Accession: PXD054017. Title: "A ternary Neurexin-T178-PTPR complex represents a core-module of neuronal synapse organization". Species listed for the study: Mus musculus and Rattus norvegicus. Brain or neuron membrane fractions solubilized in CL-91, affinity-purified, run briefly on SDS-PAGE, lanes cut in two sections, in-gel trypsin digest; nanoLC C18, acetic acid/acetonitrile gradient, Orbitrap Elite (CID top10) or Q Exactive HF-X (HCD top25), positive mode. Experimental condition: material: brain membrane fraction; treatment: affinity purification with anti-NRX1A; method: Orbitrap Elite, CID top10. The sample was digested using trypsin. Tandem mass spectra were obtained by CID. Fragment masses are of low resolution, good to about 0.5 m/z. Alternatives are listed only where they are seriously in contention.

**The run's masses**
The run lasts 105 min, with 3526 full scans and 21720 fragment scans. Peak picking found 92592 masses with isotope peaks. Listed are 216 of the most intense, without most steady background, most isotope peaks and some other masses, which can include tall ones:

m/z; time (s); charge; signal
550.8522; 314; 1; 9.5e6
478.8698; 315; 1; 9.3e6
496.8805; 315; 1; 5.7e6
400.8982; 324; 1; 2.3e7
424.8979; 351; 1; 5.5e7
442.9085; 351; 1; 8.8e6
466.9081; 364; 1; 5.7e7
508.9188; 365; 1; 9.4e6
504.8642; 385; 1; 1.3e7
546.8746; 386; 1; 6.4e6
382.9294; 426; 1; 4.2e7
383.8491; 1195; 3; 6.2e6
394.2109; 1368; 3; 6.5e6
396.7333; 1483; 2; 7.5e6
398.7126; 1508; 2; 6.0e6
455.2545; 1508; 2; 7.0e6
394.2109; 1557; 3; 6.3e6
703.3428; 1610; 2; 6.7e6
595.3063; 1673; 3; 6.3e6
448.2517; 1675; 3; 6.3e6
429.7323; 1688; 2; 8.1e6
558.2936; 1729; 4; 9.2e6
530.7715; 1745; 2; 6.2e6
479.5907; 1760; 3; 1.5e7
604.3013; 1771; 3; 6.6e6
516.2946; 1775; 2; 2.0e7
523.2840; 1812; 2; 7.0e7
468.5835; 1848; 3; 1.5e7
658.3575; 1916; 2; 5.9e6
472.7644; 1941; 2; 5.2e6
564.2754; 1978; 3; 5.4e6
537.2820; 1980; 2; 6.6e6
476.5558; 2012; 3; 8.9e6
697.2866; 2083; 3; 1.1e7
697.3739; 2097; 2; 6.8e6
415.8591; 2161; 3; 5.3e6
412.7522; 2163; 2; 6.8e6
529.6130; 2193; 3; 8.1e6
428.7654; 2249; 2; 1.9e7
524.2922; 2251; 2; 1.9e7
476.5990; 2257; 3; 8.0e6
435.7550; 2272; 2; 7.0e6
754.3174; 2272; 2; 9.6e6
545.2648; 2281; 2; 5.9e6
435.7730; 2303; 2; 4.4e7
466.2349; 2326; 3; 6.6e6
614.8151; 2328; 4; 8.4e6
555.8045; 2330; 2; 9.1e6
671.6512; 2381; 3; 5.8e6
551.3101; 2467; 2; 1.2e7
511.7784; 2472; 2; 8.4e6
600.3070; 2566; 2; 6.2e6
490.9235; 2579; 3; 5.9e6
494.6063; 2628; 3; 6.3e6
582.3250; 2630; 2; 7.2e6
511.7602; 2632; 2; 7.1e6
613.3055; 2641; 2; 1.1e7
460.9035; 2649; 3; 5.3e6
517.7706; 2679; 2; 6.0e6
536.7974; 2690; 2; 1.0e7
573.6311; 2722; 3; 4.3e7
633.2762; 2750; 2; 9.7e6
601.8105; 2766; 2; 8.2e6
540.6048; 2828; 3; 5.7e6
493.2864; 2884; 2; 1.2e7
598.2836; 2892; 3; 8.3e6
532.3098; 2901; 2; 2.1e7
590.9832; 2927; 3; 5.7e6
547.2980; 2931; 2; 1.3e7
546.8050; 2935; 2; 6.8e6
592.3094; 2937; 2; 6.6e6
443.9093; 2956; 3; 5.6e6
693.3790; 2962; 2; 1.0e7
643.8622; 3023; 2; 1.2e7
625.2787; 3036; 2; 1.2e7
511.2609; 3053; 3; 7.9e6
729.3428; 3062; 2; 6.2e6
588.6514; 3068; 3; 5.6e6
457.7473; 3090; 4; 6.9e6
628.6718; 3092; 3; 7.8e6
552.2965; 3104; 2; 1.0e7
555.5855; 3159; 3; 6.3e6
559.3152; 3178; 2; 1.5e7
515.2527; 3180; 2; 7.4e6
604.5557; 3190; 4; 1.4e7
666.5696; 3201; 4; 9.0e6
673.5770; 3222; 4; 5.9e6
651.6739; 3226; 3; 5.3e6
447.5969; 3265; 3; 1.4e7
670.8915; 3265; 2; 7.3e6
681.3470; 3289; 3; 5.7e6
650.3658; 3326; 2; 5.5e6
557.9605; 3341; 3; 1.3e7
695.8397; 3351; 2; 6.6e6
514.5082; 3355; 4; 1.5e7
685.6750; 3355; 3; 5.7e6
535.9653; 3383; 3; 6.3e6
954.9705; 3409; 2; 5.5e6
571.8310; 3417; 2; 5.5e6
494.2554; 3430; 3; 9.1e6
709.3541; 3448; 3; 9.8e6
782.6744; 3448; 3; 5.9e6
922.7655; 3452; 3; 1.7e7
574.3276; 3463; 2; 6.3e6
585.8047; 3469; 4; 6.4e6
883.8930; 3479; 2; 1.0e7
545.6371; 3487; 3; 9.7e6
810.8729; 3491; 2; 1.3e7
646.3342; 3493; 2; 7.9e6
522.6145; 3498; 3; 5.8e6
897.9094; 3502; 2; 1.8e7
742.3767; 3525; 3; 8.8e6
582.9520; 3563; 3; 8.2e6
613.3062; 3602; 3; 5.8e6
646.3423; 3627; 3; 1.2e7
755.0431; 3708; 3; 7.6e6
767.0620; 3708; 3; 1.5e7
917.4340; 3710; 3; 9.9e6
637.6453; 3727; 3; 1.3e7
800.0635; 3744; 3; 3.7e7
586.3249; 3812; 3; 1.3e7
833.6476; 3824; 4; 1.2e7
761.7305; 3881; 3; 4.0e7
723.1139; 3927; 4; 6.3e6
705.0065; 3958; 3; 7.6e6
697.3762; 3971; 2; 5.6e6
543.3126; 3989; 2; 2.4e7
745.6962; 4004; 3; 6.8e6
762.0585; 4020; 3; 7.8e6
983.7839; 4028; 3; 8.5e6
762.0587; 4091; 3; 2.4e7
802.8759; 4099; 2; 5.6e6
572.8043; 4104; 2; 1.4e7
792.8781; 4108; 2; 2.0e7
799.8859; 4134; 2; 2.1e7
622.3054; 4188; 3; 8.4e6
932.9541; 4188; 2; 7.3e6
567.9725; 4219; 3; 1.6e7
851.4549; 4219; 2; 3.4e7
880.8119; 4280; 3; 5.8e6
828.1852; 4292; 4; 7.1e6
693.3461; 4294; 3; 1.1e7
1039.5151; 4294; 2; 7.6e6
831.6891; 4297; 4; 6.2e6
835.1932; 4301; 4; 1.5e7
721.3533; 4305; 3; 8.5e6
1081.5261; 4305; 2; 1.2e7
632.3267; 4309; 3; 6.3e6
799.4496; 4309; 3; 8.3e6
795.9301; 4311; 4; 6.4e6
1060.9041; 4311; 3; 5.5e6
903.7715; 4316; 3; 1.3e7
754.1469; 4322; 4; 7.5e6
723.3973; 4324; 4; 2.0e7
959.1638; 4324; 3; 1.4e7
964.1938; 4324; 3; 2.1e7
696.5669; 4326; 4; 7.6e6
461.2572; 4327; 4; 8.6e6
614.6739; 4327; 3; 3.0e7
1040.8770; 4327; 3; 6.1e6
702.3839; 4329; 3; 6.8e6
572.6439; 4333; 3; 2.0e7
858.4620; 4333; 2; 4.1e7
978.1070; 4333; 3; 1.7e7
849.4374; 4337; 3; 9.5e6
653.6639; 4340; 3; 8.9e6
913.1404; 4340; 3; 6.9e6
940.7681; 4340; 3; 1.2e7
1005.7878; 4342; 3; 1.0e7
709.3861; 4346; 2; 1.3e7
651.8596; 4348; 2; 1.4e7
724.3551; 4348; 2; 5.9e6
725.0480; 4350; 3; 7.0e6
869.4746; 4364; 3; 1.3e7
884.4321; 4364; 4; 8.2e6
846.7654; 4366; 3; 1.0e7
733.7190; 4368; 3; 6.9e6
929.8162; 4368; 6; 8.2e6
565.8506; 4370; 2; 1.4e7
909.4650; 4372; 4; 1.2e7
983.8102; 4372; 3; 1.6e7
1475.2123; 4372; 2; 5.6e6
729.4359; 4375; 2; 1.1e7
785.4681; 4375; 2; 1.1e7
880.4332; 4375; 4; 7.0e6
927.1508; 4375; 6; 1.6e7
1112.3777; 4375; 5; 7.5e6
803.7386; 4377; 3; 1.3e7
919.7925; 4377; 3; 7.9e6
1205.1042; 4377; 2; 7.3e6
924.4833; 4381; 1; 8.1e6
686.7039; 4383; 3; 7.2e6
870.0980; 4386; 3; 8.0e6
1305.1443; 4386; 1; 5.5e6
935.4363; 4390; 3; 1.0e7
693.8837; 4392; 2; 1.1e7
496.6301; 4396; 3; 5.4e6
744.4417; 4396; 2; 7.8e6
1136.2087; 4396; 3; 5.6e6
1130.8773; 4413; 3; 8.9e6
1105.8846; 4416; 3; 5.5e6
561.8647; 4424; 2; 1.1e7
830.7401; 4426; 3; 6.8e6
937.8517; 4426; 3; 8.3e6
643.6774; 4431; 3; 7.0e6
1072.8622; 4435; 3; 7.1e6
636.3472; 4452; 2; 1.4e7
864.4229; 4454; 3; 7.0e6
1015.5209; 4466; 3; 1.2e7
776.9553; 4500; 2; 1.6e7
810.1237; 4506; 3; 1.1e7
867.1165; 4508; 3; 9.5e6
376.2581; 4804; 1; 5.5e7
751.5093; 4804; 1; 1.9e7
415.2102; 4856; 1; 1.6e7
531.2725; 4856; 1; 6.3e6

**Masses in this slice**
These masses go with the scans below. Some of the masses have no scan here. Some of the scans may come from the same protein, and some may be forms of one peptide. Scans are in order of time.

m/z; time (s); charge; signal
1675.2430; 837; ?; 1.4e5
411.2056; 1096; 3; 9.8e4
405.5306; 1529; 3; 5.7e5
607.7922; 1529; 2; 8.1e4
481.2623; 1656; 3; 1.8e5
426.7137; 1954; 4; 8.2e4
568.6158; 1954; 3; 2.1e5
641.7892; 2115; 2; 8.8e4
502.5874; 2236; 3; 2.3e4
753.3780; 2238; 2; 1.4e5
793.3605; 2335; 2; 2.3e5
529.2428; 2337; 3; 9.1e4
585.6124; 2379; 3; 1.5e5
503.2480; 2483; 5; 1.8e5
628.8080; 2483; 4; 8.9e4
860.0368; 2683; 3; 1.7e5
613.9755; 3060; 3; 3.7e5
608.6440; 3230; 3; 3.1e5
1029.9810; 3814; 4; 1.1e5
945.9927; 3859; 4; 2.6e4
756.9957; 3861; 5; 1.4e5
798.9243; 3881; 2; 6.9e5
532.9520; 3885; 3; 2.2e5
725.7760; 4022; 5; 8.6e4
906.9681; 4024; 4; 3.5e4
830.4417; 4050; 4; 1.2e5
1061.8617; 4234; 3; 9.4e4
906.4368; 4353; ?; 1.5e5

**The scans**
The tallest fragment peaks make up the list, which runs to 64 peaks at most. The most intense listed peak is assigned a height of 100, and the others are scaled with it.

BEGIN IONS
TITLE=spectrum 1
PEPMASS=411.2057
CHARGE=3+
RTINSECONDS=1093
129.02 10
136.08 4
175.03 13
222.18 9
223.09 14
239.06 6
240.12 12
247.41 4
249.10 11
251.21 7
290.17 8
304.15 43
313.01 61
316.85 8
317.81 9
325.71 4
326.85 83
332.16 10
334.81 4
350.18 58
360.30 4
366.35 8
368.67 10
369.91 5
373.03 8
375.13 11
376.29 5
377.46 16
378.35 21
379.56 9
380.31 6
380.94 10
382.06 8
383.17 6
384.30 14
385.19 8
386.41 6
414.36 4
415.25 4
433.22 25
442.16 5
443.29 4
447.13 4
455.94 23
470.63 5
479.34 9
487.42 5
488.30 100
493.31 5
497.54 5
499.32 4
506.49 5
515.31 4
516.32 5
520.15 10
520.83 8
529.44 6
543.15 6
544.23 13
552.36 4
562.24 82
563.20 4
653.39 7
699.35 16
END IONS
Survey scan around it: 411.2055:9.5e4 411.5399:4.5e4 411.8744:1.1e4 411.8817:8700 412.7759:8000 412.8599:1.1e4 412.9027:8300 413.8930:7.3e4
Best match: QKYLHEEER
ID confidence: firm
Assignments:
- y(7)++, 488.30
- b(5)-H2O++, 326.85
- y(4), 562.24
- y(5)++, 350.18
- y(2), 304.15
- y(3), 433.22
- b(7)-H2O++, 455.94
- y(5), 699.35
- y(1), 175.03
- b(2)-NH3, 240.12
- y(8)+++, 368.67
- b(2)++, 129.02
- y(7)-H2O++, 479.34
- b(4)-H2O, 515.31
- y(8)++, 552.36
- y(4) 13C, 563.20
- Y immonium, 136.08

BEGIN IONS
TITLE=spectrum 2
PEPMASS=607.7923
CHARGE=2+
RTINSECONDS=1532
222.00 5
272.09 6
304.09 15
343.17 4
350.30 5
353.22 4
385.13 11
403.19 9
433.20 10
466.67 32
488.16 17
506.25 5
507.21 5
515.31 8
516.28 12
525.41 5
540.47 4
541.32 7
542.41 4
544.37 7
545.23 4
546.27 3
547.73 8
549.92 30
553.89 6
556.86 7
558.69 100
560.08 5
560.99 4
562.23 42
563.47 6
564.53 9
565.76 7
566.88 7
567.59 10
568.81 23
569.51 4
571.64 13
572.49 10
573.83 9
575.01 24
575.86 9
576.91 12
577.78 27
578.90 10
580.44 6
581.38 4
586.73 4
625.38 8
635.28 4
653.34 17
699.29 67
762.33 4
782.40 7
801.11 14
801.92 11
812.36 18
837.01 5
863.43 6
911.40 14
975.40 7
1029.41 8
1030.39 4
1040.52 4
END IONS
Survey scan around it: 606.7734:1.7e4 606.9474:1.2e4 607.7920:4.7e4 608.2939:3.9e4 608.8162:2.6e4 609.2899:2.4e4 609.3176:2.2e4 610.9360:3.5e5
Compared with scan 1, the neutral mass is about 17.03 Da lighter. Shared peaks include scan 1's y(2), y(3), y(4), y(5) and y(5)++.
Best match: (pyro)-QKYLHEEER
ID confidence: firm
Assignments:
- y(5), 699.29
- y(4), 562.23
- y(6), 812.36
- b(5), 653.34
- y(2), 304.09
- b(7), 911.40
- b(4), 516.28
- b(3)-H2O, 385.13
- y(3), 433.20
- b(3), 403.19
- a(5), 625.38
- b(6), 782.40
- y(7), 975.40
- y(5)++, 350.30
- b(8), 1040.52
- b(5)-H2O, 635.28

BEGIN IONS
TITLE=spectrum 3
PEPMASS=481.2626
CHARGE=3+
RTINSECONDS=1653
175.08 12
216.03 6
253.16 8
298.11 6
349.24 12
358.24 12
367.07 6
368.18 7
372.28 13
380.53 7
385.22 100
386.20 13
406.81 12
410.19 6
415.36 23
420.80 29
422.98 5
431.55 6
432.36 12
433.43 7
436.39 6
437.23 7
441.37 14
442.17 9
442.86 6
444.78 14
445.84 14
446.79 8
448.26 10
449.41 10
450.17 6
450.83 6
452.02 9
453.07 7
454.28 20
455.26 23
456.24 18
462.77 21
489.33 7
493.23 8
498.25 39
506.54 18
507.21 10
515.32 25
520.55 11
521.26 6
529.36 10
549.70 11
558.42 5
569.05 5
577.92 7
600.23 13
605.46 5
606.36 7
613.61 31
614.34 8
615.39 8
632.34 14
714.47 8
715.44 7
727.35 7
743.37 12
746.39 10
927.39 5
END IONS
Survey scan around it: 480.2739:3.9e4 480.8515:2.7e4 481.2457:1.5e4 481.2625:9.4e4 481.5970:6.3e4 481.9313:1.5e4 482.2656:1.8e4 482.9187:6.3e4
Best match: IRSDKDNDIPIR
ID confidence: firm
Assignments:
- y(3), 385.22
- y(4), 498.25
- y(5), 613.61
- b(7)++, 415.36
- b(4)-NH3, 455.26
- b(4)-H2O, 454.28
- y(3) 13C, 386.20
- b(5), 600.23
- b(6)++, 358.24
- y(1), 175.08
- b(6)-H2O++, 349.24
- b(9)++, 529.36
- b(2)-NH3, 253.16
- y(6), 727.35
- y(3)-NH3, 368.18
- b(8)-NH3, 927.39

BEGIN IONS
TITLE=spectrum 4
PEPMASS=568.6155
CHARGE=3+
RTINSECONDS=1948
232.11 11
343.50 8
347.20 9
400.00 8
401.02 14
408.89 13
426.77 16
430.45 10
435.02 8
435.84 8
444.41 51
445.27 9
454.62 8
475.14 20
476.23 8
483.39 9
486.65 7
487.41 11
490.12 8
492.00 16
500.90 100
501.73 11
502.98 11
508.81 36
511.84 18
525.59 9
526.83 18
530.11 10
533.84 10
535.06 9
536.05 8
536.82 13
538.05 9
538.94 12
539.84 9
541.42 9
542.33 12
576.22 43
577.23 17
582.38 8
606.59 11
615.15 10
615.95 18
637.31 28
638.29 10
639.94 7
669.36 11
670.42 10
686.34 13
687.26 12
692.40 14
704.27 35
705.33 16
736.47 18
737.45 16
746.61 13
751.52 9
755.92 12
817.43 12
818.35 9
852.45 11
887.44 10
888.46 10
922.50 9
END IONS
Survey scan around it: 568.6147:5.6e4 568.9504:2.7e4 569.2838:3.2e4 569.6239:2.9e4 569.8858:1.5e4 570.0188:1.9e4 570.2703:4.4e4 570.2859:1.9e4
Best match: GHHHLSFALQTQN(deam)GR
ID confidence: good
Assignments:
- b(9)++, 500.90
- b(8)++, 444.41
- y(5), 576.22
- y(6), 704.27
- y(4), 475.14
- y(5) 13C, 577.23
- y(6) 13C, 705.33
- b(7)++, 408.89
- y(7), 817.43
- y(2), 232.11
- b(6), 669.36
- y(8), 888.46
- b(8), 887.44
- y(3), 347.20
- y(4) 13C, 476.23
- b(5), 582.38
- b(8)-H2O++, 435.02

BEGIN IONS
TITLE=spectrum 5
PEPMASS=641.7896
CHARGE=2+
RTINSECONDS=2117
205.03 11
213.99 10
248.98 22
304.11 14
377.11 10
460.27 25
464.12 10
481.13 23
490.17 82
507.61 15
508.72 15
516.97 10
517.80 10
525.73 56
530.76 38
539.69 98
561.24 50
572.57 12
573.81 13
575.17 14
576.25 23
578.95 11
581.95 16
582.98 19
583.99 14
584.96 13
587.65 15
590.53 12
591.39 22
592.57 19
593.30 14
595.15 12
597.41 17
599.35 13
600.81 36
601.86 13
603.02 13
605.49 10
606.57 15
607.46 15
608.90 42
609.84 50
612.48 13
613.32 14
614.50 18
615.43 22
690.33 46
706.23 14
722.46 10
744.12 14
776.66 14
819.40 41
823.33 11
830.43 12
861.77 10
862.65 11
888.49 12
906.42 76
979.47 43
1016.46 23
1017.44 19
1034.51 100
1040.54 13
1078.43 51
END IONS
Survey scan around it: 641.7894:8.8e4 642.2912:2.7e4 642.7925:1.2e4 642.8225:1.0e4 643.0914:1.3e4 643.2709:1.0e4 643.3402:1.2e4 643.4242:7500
Best match: TM(ox)QSEETRVW
ID confidence: firm
Assignments:
- y(8), 1034.51
- b(9)++, 539.69
- b(8)++, 490.17
- y(7), 906.42
- b(9), 1078.43
- y(4), 561.24
- y(5), 690.33
- b(8), 979.47
- y(6), 819.40
- y(3), 460.27
- y(8)-H2O, 1016.46
- b(5)-NH3, 576.25
- y(9)++, 591.39
- b(2), 248.98
- b(5), 593.30
- y(2), 304.11
- b(5)-H2O, 575.17
- y(1), 205.03
- b(7), 823.33
- b(4), 464.12
- b(3), 377.11

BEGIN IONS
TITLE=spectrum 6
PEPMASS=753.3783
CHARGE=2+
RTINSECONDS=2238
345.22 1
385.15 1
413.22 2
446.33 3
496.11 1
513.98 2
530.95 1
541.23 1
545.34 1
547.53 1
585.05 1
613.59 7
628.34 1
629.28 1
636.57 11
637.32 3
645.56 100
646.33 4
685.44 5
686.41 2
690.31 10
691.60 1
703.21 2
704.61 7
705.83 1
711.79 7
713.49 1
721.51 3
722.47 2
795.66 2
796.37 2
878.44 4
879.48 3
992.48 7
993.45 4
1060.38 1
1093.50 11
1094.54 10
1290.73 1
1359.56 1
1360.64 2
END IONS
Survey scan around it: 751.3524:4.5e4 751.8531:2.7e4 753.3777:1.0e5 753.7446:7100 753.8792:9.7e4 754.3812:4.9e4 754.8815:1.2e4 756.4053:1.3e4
Best match: TDPVTNEGM(ox)VTVVK
ID confidence: firm
Assignments:
- y(12)++, 645.56
- y(12)-H2O++, 636.57
- y(10), 1093.50
- y(9), 992.48
- y(8), 878.44
- y(9) 13C, 993.45
- y(4), 446.33
- y(8) 13C, 879.48
- b(4), 413.22
- b(8)-H2O, 796.37
- y(5), 545.34
- y(3), 345.22

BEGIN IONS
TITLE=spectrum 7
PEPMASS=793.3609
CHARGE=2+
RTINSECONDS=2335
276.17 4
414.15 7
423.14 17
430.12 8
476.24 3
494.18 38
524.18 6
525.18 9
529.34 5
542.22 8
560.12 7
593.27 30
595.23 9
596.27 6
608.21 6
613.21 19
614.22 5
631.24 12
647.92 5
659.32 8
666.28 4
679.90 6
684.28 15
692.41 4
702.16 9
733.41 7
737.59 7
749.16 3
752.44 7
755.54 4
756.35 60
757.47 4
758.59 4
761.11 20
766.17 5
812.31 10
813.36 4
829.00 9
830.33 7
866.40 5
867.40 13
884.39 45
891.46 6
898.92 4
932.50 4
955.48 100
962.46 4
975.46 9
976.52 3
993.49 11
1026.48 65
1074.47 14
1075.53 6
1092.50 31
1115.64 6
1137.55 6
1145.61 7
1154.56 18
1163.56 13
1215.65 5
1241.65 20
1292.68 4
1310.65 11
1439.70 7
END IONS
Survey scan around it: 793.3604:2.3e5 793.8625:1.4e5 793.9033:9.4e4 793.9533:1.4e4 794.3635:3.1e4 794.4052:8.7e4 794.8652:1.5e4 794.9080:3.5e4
Best match: GTDASQAAQYVAM(ox)EK
ID confidence: firm
Assignments:
- y(8), 955.48
- y(9), 1026.48
- y(6), 756.35
- y(7), 884.39
- y(4), 494.18
- b(11), 1092.50
- y(5), 593.27
- y(11), 1241.65
- b(7)-H2O, 613.21
- y(10), 1154.56
- y(3), 423.14
- b(8)-H2O, 684.28
- b(11)-H2O, 1074.47
- b(12), 1163.56
- y(7)-NH3, 867.40
- b(7), 631.24
- b(10), 993.49
- b(13), 1310.65
- b(9)-H2O, 812.31
- b(8), 702.16
- b(10)-H2O, 975.46
- b(6)-H2O, 542.22
- b(6), 560.12
- b(12)-H2O, 1145.61
- b(9), 830.33
- b(5)-H2O, 414.15
- b(14), 1439.70
- y(10)-NH3, 1137.55
- y(7)-H2O, 866.40
- y(6) 13C, 757.47
- y(2), 276.17
- b(13)-H2O, 1292.68
- y(4)-H2O, 476.24

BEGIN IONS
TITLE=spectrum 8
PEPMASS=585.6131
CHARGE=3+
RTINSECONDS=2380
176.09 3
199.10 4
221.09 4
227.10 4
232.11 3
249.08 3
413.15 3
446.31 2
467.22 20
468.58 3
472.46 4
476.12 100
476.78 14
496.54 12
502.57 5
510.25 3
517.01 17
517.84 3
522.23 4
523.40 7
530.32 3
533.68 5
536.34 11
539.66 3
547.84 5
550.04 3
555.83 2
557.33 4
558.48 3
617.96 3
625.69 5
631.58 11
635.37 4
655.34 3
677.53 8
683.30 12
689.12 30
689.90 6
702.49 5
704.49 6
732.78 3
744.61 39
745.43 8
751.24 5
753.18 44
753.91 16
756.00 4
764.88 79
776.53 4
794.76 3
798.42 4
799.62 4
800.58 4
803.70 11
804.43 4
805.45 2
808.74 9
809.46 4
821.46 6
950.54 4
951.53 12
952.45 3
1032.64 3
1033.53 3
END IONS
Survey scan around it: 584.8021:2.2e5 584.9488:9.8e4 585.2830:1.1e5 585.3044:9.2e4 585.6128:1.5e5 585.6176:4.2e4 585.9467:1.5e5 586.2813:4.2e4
Best match: ILYDDGKM(ox)VEEVDGR
ID confidence: firm
Assignments:
- y(8)++, 476.12
- y(13)++, 764.88
- b(8)++, 476.78
- y(12)++, 683.30
- y(7), 803.70
- b(6), 677.53
- y(6), 704.49
- y(8), 950.54
- y(4), 446.31

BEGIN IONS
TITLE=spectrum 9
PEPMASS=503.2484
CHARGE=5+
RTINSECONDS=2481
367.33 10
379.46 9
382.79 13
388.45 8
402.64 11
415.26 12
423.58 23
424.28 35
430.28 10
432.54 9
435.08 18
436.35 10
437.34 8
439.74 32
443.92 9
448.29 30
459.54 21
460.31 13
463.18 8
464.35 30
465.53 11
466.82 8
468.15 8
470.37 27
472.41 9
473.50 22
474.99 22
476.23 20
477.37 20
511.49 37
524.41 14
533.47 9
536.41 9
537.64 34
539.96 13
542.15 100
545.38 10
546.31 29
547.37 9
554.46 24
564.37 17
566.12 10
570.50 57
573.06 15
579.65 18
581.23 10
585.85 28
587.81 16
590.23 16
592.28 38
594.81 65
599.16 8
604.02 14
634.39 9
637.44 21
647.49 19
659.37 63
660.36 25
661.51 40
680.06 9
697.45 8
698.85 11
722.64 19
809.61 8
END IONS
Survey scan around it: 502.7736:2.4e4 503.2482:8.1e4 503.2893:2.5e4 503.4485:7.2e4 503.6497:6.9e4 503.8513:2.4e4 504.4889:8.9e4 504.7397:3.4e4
Best match: M(ox)SIASSHGGHPLDVPDHVIAYHR
ID confidence: firm
Assignments:
- y(5), 659.37
- y(11)++, 661.51
- y(13)+++, 511.49
- y(4), 546.31
- y(5) 13C, 660.36
- y(4) 13C, 547.37
- b(16)++, 809.61

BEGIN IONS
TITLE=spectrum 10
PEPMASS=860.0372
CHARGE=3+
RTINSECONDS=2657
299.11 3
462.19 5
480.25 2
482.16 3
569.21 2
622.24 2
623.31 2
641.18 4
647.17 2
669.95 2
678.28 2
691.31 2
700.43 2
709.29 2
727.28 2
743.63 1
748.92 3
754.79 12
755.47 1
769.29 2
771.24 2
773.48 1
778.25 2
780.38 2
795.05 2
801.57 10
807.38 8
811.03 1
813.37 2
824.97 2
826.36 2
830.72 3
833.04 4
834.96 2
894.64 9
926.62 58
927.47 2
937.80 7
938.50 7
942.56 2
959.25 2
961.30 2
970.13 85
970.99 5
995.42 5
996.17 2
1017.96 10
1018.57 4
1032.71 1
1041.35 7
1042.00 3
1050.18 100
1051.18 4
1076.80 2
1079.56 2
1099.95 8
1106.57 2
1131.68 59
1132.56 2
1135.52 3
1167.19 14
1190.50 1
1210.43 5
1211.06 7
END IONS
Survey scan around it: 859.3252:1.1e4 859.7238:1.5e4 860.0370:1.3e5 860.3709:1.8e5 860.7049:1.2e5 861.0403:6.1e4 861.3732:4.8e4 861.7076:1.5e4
Best match: SASAYC(cam)SPSLQAEM(ox)HM(ox)EQSLYR
ID confidence: firm
Assignments:
- y(17)++, 1050.18
- y(16)++, 970.13
- y(18)++, 1131.68
- y(15)++, 926.62
- y(19)++, 1167.19
- y(18)+++, 754.79
- y(20)-H2O+++, 801.57
- y(20)+++ or b(8)-NH3, 807.38
- b(5)-H2O, 462.19
- y(20)++, 1210.43
- b(4)-H2O, 299.11
- b(11)-NH3, 1135.52
- y(8), 1079.56
- b(7), 727.28
- b(5), 480.25

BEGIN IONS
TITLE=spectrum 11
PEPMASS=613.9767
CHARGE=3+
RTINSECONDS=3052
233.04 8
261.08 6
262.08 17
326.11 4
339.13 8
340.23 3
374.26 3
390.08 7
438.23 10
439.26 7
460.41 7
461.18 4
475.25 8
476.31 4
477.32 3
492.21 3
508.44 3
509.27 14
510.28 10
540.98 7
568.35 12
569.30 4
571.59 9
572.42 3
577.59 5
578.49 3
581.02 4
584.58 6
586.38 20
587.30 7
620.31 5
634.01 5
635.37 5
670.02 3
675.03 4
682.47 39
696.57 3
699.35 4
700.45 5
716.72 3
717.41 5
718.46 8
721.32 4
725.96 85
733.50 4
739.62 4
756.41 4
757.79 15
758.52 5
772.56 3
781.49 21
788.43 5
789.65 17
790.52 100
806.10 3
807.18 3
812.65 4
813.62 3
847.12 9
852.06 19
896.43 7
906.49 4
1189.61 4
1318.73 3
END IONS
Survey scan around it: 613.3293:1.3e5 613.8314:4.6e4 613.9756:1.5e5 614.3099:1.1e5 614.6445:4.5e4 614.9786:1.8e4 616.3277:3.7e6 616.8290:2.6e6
Best match: M(ox)LESPSVAIYIKDDSR
ID confidence: firm
Assignments:
- y(14)++, 790.52
- y(13)++, 725.96
- y(12)++, 682.47
- b(14)++, 789.65
- y(2), 262.08
- y(15)++, 847.12
- a(2), 233.04
- y(9)++, 540.98
- b(3), 390.08
- y(7), 896.43
- b(2), 261.08
- y(5), 620.31
- y(11)++, 634.01
- y(6), 733.50
- b(12)++, 675.03
- y(4), 492.21

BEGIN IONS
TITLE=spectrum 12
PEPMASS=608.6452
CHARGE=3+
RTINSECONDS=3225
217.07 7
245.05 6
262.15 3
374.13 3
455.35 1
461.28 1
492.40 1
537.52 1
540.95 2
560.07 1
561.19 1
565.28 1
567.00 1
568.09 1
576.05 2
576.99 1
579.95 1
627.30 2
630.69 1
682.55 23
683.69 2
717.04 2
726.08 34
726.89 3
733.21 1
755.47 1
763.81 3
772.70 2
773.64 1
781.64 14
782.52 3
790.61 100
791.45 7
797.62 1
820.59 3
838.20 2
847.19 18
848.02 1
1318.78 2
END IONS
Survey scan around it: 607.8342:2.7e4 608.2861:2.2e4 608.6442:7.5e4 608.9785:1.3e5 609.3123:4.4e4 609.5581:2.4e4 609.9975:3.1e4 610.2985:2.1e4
Relative to scan 11, this peptide measures about 15.99 Da lighter. Recurring here: that scan's y(2), y(12)++, y(13)++, y(14)++ and y(15)++. Moved by the same mass: scan 11's b(3) to 374.13.
Best match: MLESPSVAIYIKDDSR
ID confidence: firm
Assignments:
- y(14)++, 790.61
- y(13)++, 726.08
- y(12)++, 682.55
- y(15)++, 847.19
- y(14)-H2O++ or b(14)++, 781.64
- a(2), 217.07
- y(2), 262.15
- b(3), 374.13

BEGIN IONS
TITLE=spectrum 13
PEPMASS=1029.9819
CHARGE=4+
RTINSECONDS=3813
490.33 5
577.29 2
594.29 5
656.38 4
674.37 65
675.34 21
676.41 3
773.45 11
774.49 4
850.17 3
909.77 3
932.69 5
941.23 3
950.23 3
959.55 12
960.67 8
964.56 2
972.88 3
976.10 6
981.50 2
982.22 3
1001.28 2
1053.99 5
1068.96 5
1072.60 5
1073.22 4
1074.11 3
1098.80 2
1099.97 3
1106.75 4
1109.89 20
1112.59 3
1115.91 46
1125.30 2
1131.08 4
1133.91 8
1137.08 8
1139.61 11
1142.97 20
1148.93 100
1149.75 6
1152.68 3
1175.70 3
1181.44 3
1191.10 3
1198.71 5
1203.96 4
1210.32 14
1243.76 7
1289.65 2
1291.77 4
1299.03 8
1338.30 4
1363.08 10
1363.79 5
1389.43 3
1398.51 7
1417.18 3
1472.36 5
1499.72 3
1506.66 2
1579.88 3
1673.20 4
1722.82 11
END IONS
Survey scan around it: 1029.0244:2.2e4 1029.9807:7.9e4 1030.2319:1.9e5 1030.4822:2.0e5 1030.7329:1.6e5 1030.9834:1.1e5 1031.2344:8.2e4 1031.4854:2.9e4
Best match: LSHSPQPPNLGDPVEHLSETSGDSLEAM(ox)SEGEVPSPFAR
ID confidence: good
Assignments:
- b(33)+++, 1148.93
- y(6), 674.37
- b(32)+++, 1115.91
- y(6) 13C, 675.34
- b(32)-H2O+++ or b(32)-NH3+++, 1109.89
- b(33)-NH3+++ or b(33)-H2O+++, 1142.97
- b(35)+++, 1210.32
- y(9), 959.55
- y(7), 773.45
- y(16), 1722.82
- b(26)++, 1363.08
- y(9) 13C, 960.67
- b(12), 1243.76
- y(4), 490.33
- y(21)++, 1106.75
- y(7) 13C, 774.49
- y(6)-H2O, 656.38
- y(11), 1175.70
- b(30)++, 1579.88
- y(5), 577.29

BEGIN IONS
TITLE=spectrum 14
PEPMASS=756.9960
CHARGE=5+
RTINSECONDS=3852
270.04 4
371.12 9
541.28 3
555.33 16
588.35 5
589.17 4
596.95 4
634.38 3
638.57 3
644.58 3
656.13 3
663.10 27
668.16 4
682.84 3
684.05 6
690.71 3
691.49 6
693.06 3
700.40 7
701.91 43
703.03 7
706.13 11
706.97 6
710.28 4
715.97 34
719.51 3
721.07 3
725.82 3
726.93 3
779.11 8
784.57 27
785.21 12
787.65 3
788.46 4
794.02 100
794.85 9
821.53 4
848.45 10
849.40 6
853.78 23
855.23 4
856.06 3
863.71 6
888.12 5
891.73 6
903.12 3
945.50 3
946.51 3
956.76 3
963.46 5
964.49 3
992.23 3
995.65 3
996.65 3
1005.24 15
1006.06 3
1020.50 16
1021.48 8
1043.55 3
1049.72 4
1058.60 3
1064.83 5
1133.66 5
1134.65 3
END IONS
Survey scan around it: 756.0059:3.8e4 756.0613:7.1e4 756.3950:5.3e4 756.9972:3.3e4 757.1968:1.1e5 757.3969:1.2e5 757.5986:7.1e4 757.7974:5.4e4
Best match: RVDERPVGAEPQYPVRPVVPHPGDIGDFINEGLR
ID confidence: good
Assignments:
- b(21)+++, 794.02
- y(13)++, 701.91
- b(19)+++, 715.97
- y(9), 1020.50
- b(10)++, 555.33
- y(7), 848.45
- b(3), 371.12
- y(9) 13C, 1021.48
- y(7) 13C, 849.40
- y(5), 588.35
- y(8)-H2O, 945.50

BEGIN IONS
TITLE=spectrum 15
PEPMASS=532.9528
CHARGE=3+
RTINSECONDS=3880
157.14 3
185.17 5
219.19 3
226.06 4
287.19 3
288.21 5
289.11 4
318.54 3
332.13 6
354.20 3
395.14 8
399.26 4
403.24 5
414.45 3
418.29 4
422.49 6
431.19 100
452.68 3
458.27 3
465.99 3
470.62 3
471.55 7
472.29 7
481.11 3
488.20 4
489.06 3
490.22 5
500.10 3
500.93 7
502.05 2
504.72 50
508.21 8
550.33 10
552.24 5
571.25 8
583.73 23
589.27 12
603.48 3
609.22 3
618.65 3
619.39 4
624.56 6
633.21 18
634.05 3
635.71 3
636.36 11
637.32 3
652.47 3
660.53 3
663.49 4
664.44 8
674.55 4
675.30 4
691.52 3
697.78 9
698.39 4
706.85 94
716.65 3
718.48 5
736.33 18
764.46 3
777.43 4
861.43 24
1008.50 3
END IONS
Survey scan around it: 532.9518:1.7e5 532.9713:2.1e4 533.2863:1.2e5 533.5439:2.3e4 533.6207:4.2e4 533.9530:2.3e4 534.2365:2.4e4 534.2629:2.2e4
Best match: ALFVSAFPQQLTM(ox)K
ID confidence: firm
Assignments:
- b(4) or y(7)++, 431.19
- y(12)++, 706.85
- y(8)++, 504.72
- y(7), 861.43
- y(10)++, 583.73
- y(11)++, 633.21
- b(7), 736.33
- b(6), 589.27
- y(5), 636.36
- y(12)-H2O++, 697.78
- y(4), 508.21
- b(6)-H2O, 571.25
- y(3), 395.14
- b(3), 332.13
- b(2), 185.17
- y(6), 764.46
- a(2), 157.14
- y(5) 13C, 637.32
- y(8), 1008.50

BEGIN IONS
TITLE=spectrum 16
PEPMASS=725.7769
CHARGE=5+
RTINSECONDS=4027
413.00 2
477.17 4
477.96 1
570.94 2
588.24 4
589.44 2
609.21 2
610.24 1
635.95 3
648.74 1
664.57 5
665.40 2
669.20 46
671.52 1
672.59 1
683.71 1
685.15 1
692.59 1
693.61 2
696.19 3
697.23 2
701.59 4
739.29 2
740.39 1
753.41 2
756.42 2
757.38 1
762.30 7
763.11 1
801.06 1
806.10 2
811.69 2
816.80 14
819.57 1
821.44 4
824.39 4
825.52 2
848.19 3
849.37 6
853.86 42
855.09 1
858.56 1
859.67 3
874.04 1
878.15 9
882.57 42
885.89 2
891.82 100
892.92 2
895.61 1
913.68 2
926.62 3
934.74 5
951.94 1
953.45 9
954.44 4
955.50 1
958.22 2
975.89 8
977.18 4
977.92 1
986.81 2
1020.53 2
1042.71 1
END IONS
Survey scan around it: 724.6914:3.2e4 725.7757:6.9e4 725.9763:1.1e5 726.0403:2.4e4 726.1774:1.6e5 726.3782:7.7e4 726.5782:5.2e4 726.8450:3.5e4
Best match: VDERPVGAEPQYPVRPVVPHPGDIGDFINEGLR
ID confidence: good
Assignments:
- y(24)+++, 891.82
- y(22)+++, 816.80
- b(9), 953.45
- b(8), 824.39
- b(9) 13C, 954.44
- y(5), 588.24
- b(9)++, 477.17
- b(8) 13C, 825.52
- b(7), 753.41
- y(5) 13C, 589.44

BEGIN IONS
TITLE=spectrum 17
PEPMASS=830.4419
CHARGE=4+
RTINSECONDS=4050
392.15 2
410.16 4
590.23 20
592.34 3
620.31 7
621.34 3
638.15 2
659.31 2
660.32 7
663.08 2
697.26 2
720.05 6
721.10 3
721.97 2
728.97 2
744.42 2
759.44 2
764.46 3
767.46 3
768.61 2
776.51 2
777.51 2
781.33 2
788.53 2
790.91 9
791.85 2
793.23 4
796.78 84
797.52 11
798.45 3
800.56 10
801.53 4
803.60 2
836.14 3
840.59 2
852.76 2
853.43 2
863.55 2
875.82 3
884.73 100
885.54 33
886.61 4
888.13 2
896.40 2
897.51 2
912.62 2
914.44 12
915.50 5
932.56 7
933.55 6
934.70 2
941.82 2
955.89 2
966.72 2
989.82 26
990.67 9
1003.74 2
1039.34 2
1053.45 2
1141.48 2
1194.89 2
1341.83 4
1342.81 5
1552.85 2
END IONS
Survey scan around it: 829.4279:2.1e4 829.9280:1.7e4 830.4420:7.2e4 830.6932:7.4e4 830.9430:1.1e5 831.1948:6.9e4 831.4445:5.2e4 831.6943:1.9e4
Best match: VLGSVEFSLPPSQPLPAGTSPIHTSLLDM(ox)RR
ID confidence: good
Assignments:
- y(16)++, 884.73
- y(22)+++, 796.78
- y(18)++, 989.82
- y(16)+++, 590.23
- b(9)-H2O, 914.44
- y(14)++, 800.56
- y(22)-NH3+++ or y(22)-H2O+++, 790.91
- y(18)+++, 660.32
- b(9), 932.56
- b(9)-H2O 13C, 915.50
- b(13), 1341.83
- y(15)++, 836.14
- b(15)-H2O++, 767.46

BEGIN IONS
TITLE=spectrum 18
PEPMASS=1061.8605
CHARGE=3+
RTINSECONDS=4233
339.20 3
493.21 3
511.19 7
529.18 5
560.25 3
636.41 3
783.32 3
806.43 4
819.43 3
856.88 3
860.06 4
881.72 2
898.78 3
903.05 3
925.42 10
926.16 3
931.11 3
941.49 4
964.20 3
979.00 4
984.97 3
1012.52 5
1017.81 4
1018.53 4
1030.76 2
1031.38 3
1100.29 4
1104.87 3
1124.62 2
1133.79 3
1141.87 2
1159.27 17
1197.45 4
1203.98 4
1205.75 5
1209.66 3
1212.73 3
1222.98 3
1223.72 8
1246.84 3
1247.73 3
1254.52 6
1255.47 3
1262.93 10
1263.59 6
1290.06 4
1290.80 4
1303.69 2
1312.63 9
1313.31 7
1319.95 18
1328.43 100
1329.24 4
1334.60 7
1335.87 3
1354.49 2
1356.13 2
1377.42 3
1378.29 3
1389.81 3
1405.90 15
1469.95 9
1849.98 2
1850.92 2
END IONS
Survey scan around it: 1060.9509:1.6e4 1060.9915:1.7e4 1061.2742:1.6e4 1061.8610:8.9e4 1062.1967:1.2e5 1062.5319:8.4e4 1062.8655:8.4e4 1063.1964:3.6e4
Best match: SGSPTVPIKPPC(cam)IPN(deam)GKENFSGGTSLWQNI
ID confidence: good
Assignments:
- y(24)++, 1328.43
- y(24)-NH3++, 1319.95
- y(21)++, 1159.27
- b(27)++, 1405.90
- y(17)++, 925.42
- b(28)++, 1469.95
- b(26)++, 1312.63
- b(13), 1334.60
- b(6)-H2O, 511.19
- b(6), 529.18
- b(18)++, 931.11
- y(11), 1209.66
- y(4), 560.25
- y(15)++, 819.43
- b(24)++, 1212.73
- b(22)++, 1133.79
- y(17), 1849.98
- y(17) 13C, 1850.92

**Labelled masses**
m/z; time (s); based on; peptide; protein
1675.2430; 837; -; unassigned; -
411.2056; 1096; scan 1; QKYLHEEER; Skt
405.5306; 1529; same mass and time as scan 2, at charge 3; (pyro)-QKYLHEEER; Skt
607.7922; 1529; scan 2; (pyro)-QKYLHEEER; Skt
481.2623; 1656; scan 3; IRSDKDNDIPIR; Cdh4
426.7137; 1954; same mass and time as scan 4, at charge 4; GHHHLSFALQTQN(deam)GR; Skt
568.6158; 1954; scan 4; GHHHLSFALQTQN(deam)GR; Skt
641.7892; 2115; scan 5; TM(ox)QSEETRVW; Camk2d
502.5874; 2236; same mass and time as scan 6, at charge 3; TDPVTNEGM(ox)VTVVK; Cdh4
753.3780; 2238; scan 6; TDPVTNEGM(ox)VTVVK; Cdh4
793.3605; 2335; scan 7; GTDASQAAQYVAM(ox)EK; Skt
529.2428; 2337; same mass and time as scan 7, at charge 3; GTDASQAAQYVAM(ox)EK; Skt
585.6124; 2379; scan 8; ILYDDGKM(ox)VEEVDGR; Ptprd
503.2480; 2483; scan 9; M(ox)SIASSHGGHPLDVPDHVIAYHR; Skt
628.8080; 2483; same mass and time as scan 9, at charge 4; M(ox)SIASSHGGHPLDVPDHVIAYHR; Skt
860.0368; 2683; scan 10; SASAYC(cam)SPSLQAEM(ox)HM(ox)EQSLYR; Skt
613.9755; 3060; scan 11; M(ox)LESPSVAIYIKDDSR; Skt
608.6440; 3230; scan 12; MLESPSVAIYIKDDSR; Skt
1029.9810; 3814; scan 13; LSHSPQPPNLGDPVEHLSETSGDSLEAM(ox)SEGEVPSPFAR; Skt
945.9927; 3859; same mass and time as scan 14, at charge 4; RVDERPVGAEPQYPVRPVVPHPGDIGDFINEGLR; Cdh4
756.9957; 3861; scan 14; RVDERPVGAEPQYPVRPVVPHPGDIGDFINEGLR; Cdh4
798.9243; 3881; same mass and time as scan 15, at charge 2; ALFVSAFPQQLTM(ox)K; Skt
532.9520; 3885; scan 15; ALFVSAFPQQLTM(ox)K; Skt
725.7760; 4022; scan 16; VDERPVGAEPQYPVRPVVPHPGDIGDFINEGLR; Cdh4
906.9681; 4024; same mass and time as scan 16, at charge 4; VDERPVGAEPQYPVRPVVPHPGDIGDFINEGLR; Cdh4
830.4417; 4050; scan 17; VLGSVEFSLPPSQPLPAGTSPIHTSLLDM(ox)RR; Skt
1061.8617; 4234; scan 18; SGSPTVPIKPPC(cam)IPN(deam)GKENFSGGTSLWQNI; Camk2d
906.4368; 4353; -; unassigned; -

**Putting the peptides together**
- Scans 1, 2, 4, 7, 9, 10, 11, 12, 13, 15 and 17: 9 peptides of Sickle tail protein (Skt, A2AQ25). These scans cover residues 124-162, 212-241, 404-426, 431-452, 621-651, 712-720, 828-842 and 1875-1889 of its 1946 residues.
- Scans 3, 6, 14 and 16: 4 peptides of Cadherin-4 (Cdh4, P39038). These scans cover residues 190-201, 442-455 and 815-848 of its 913 residues.
- Scans 5 and 18: 2 peptides of Calcium/calmodulin-dependent protein kinase type II subunit delta (Camk2d, Q6PHZ2). These scans cover residues 446-455 and 470-499 of its 499 residues.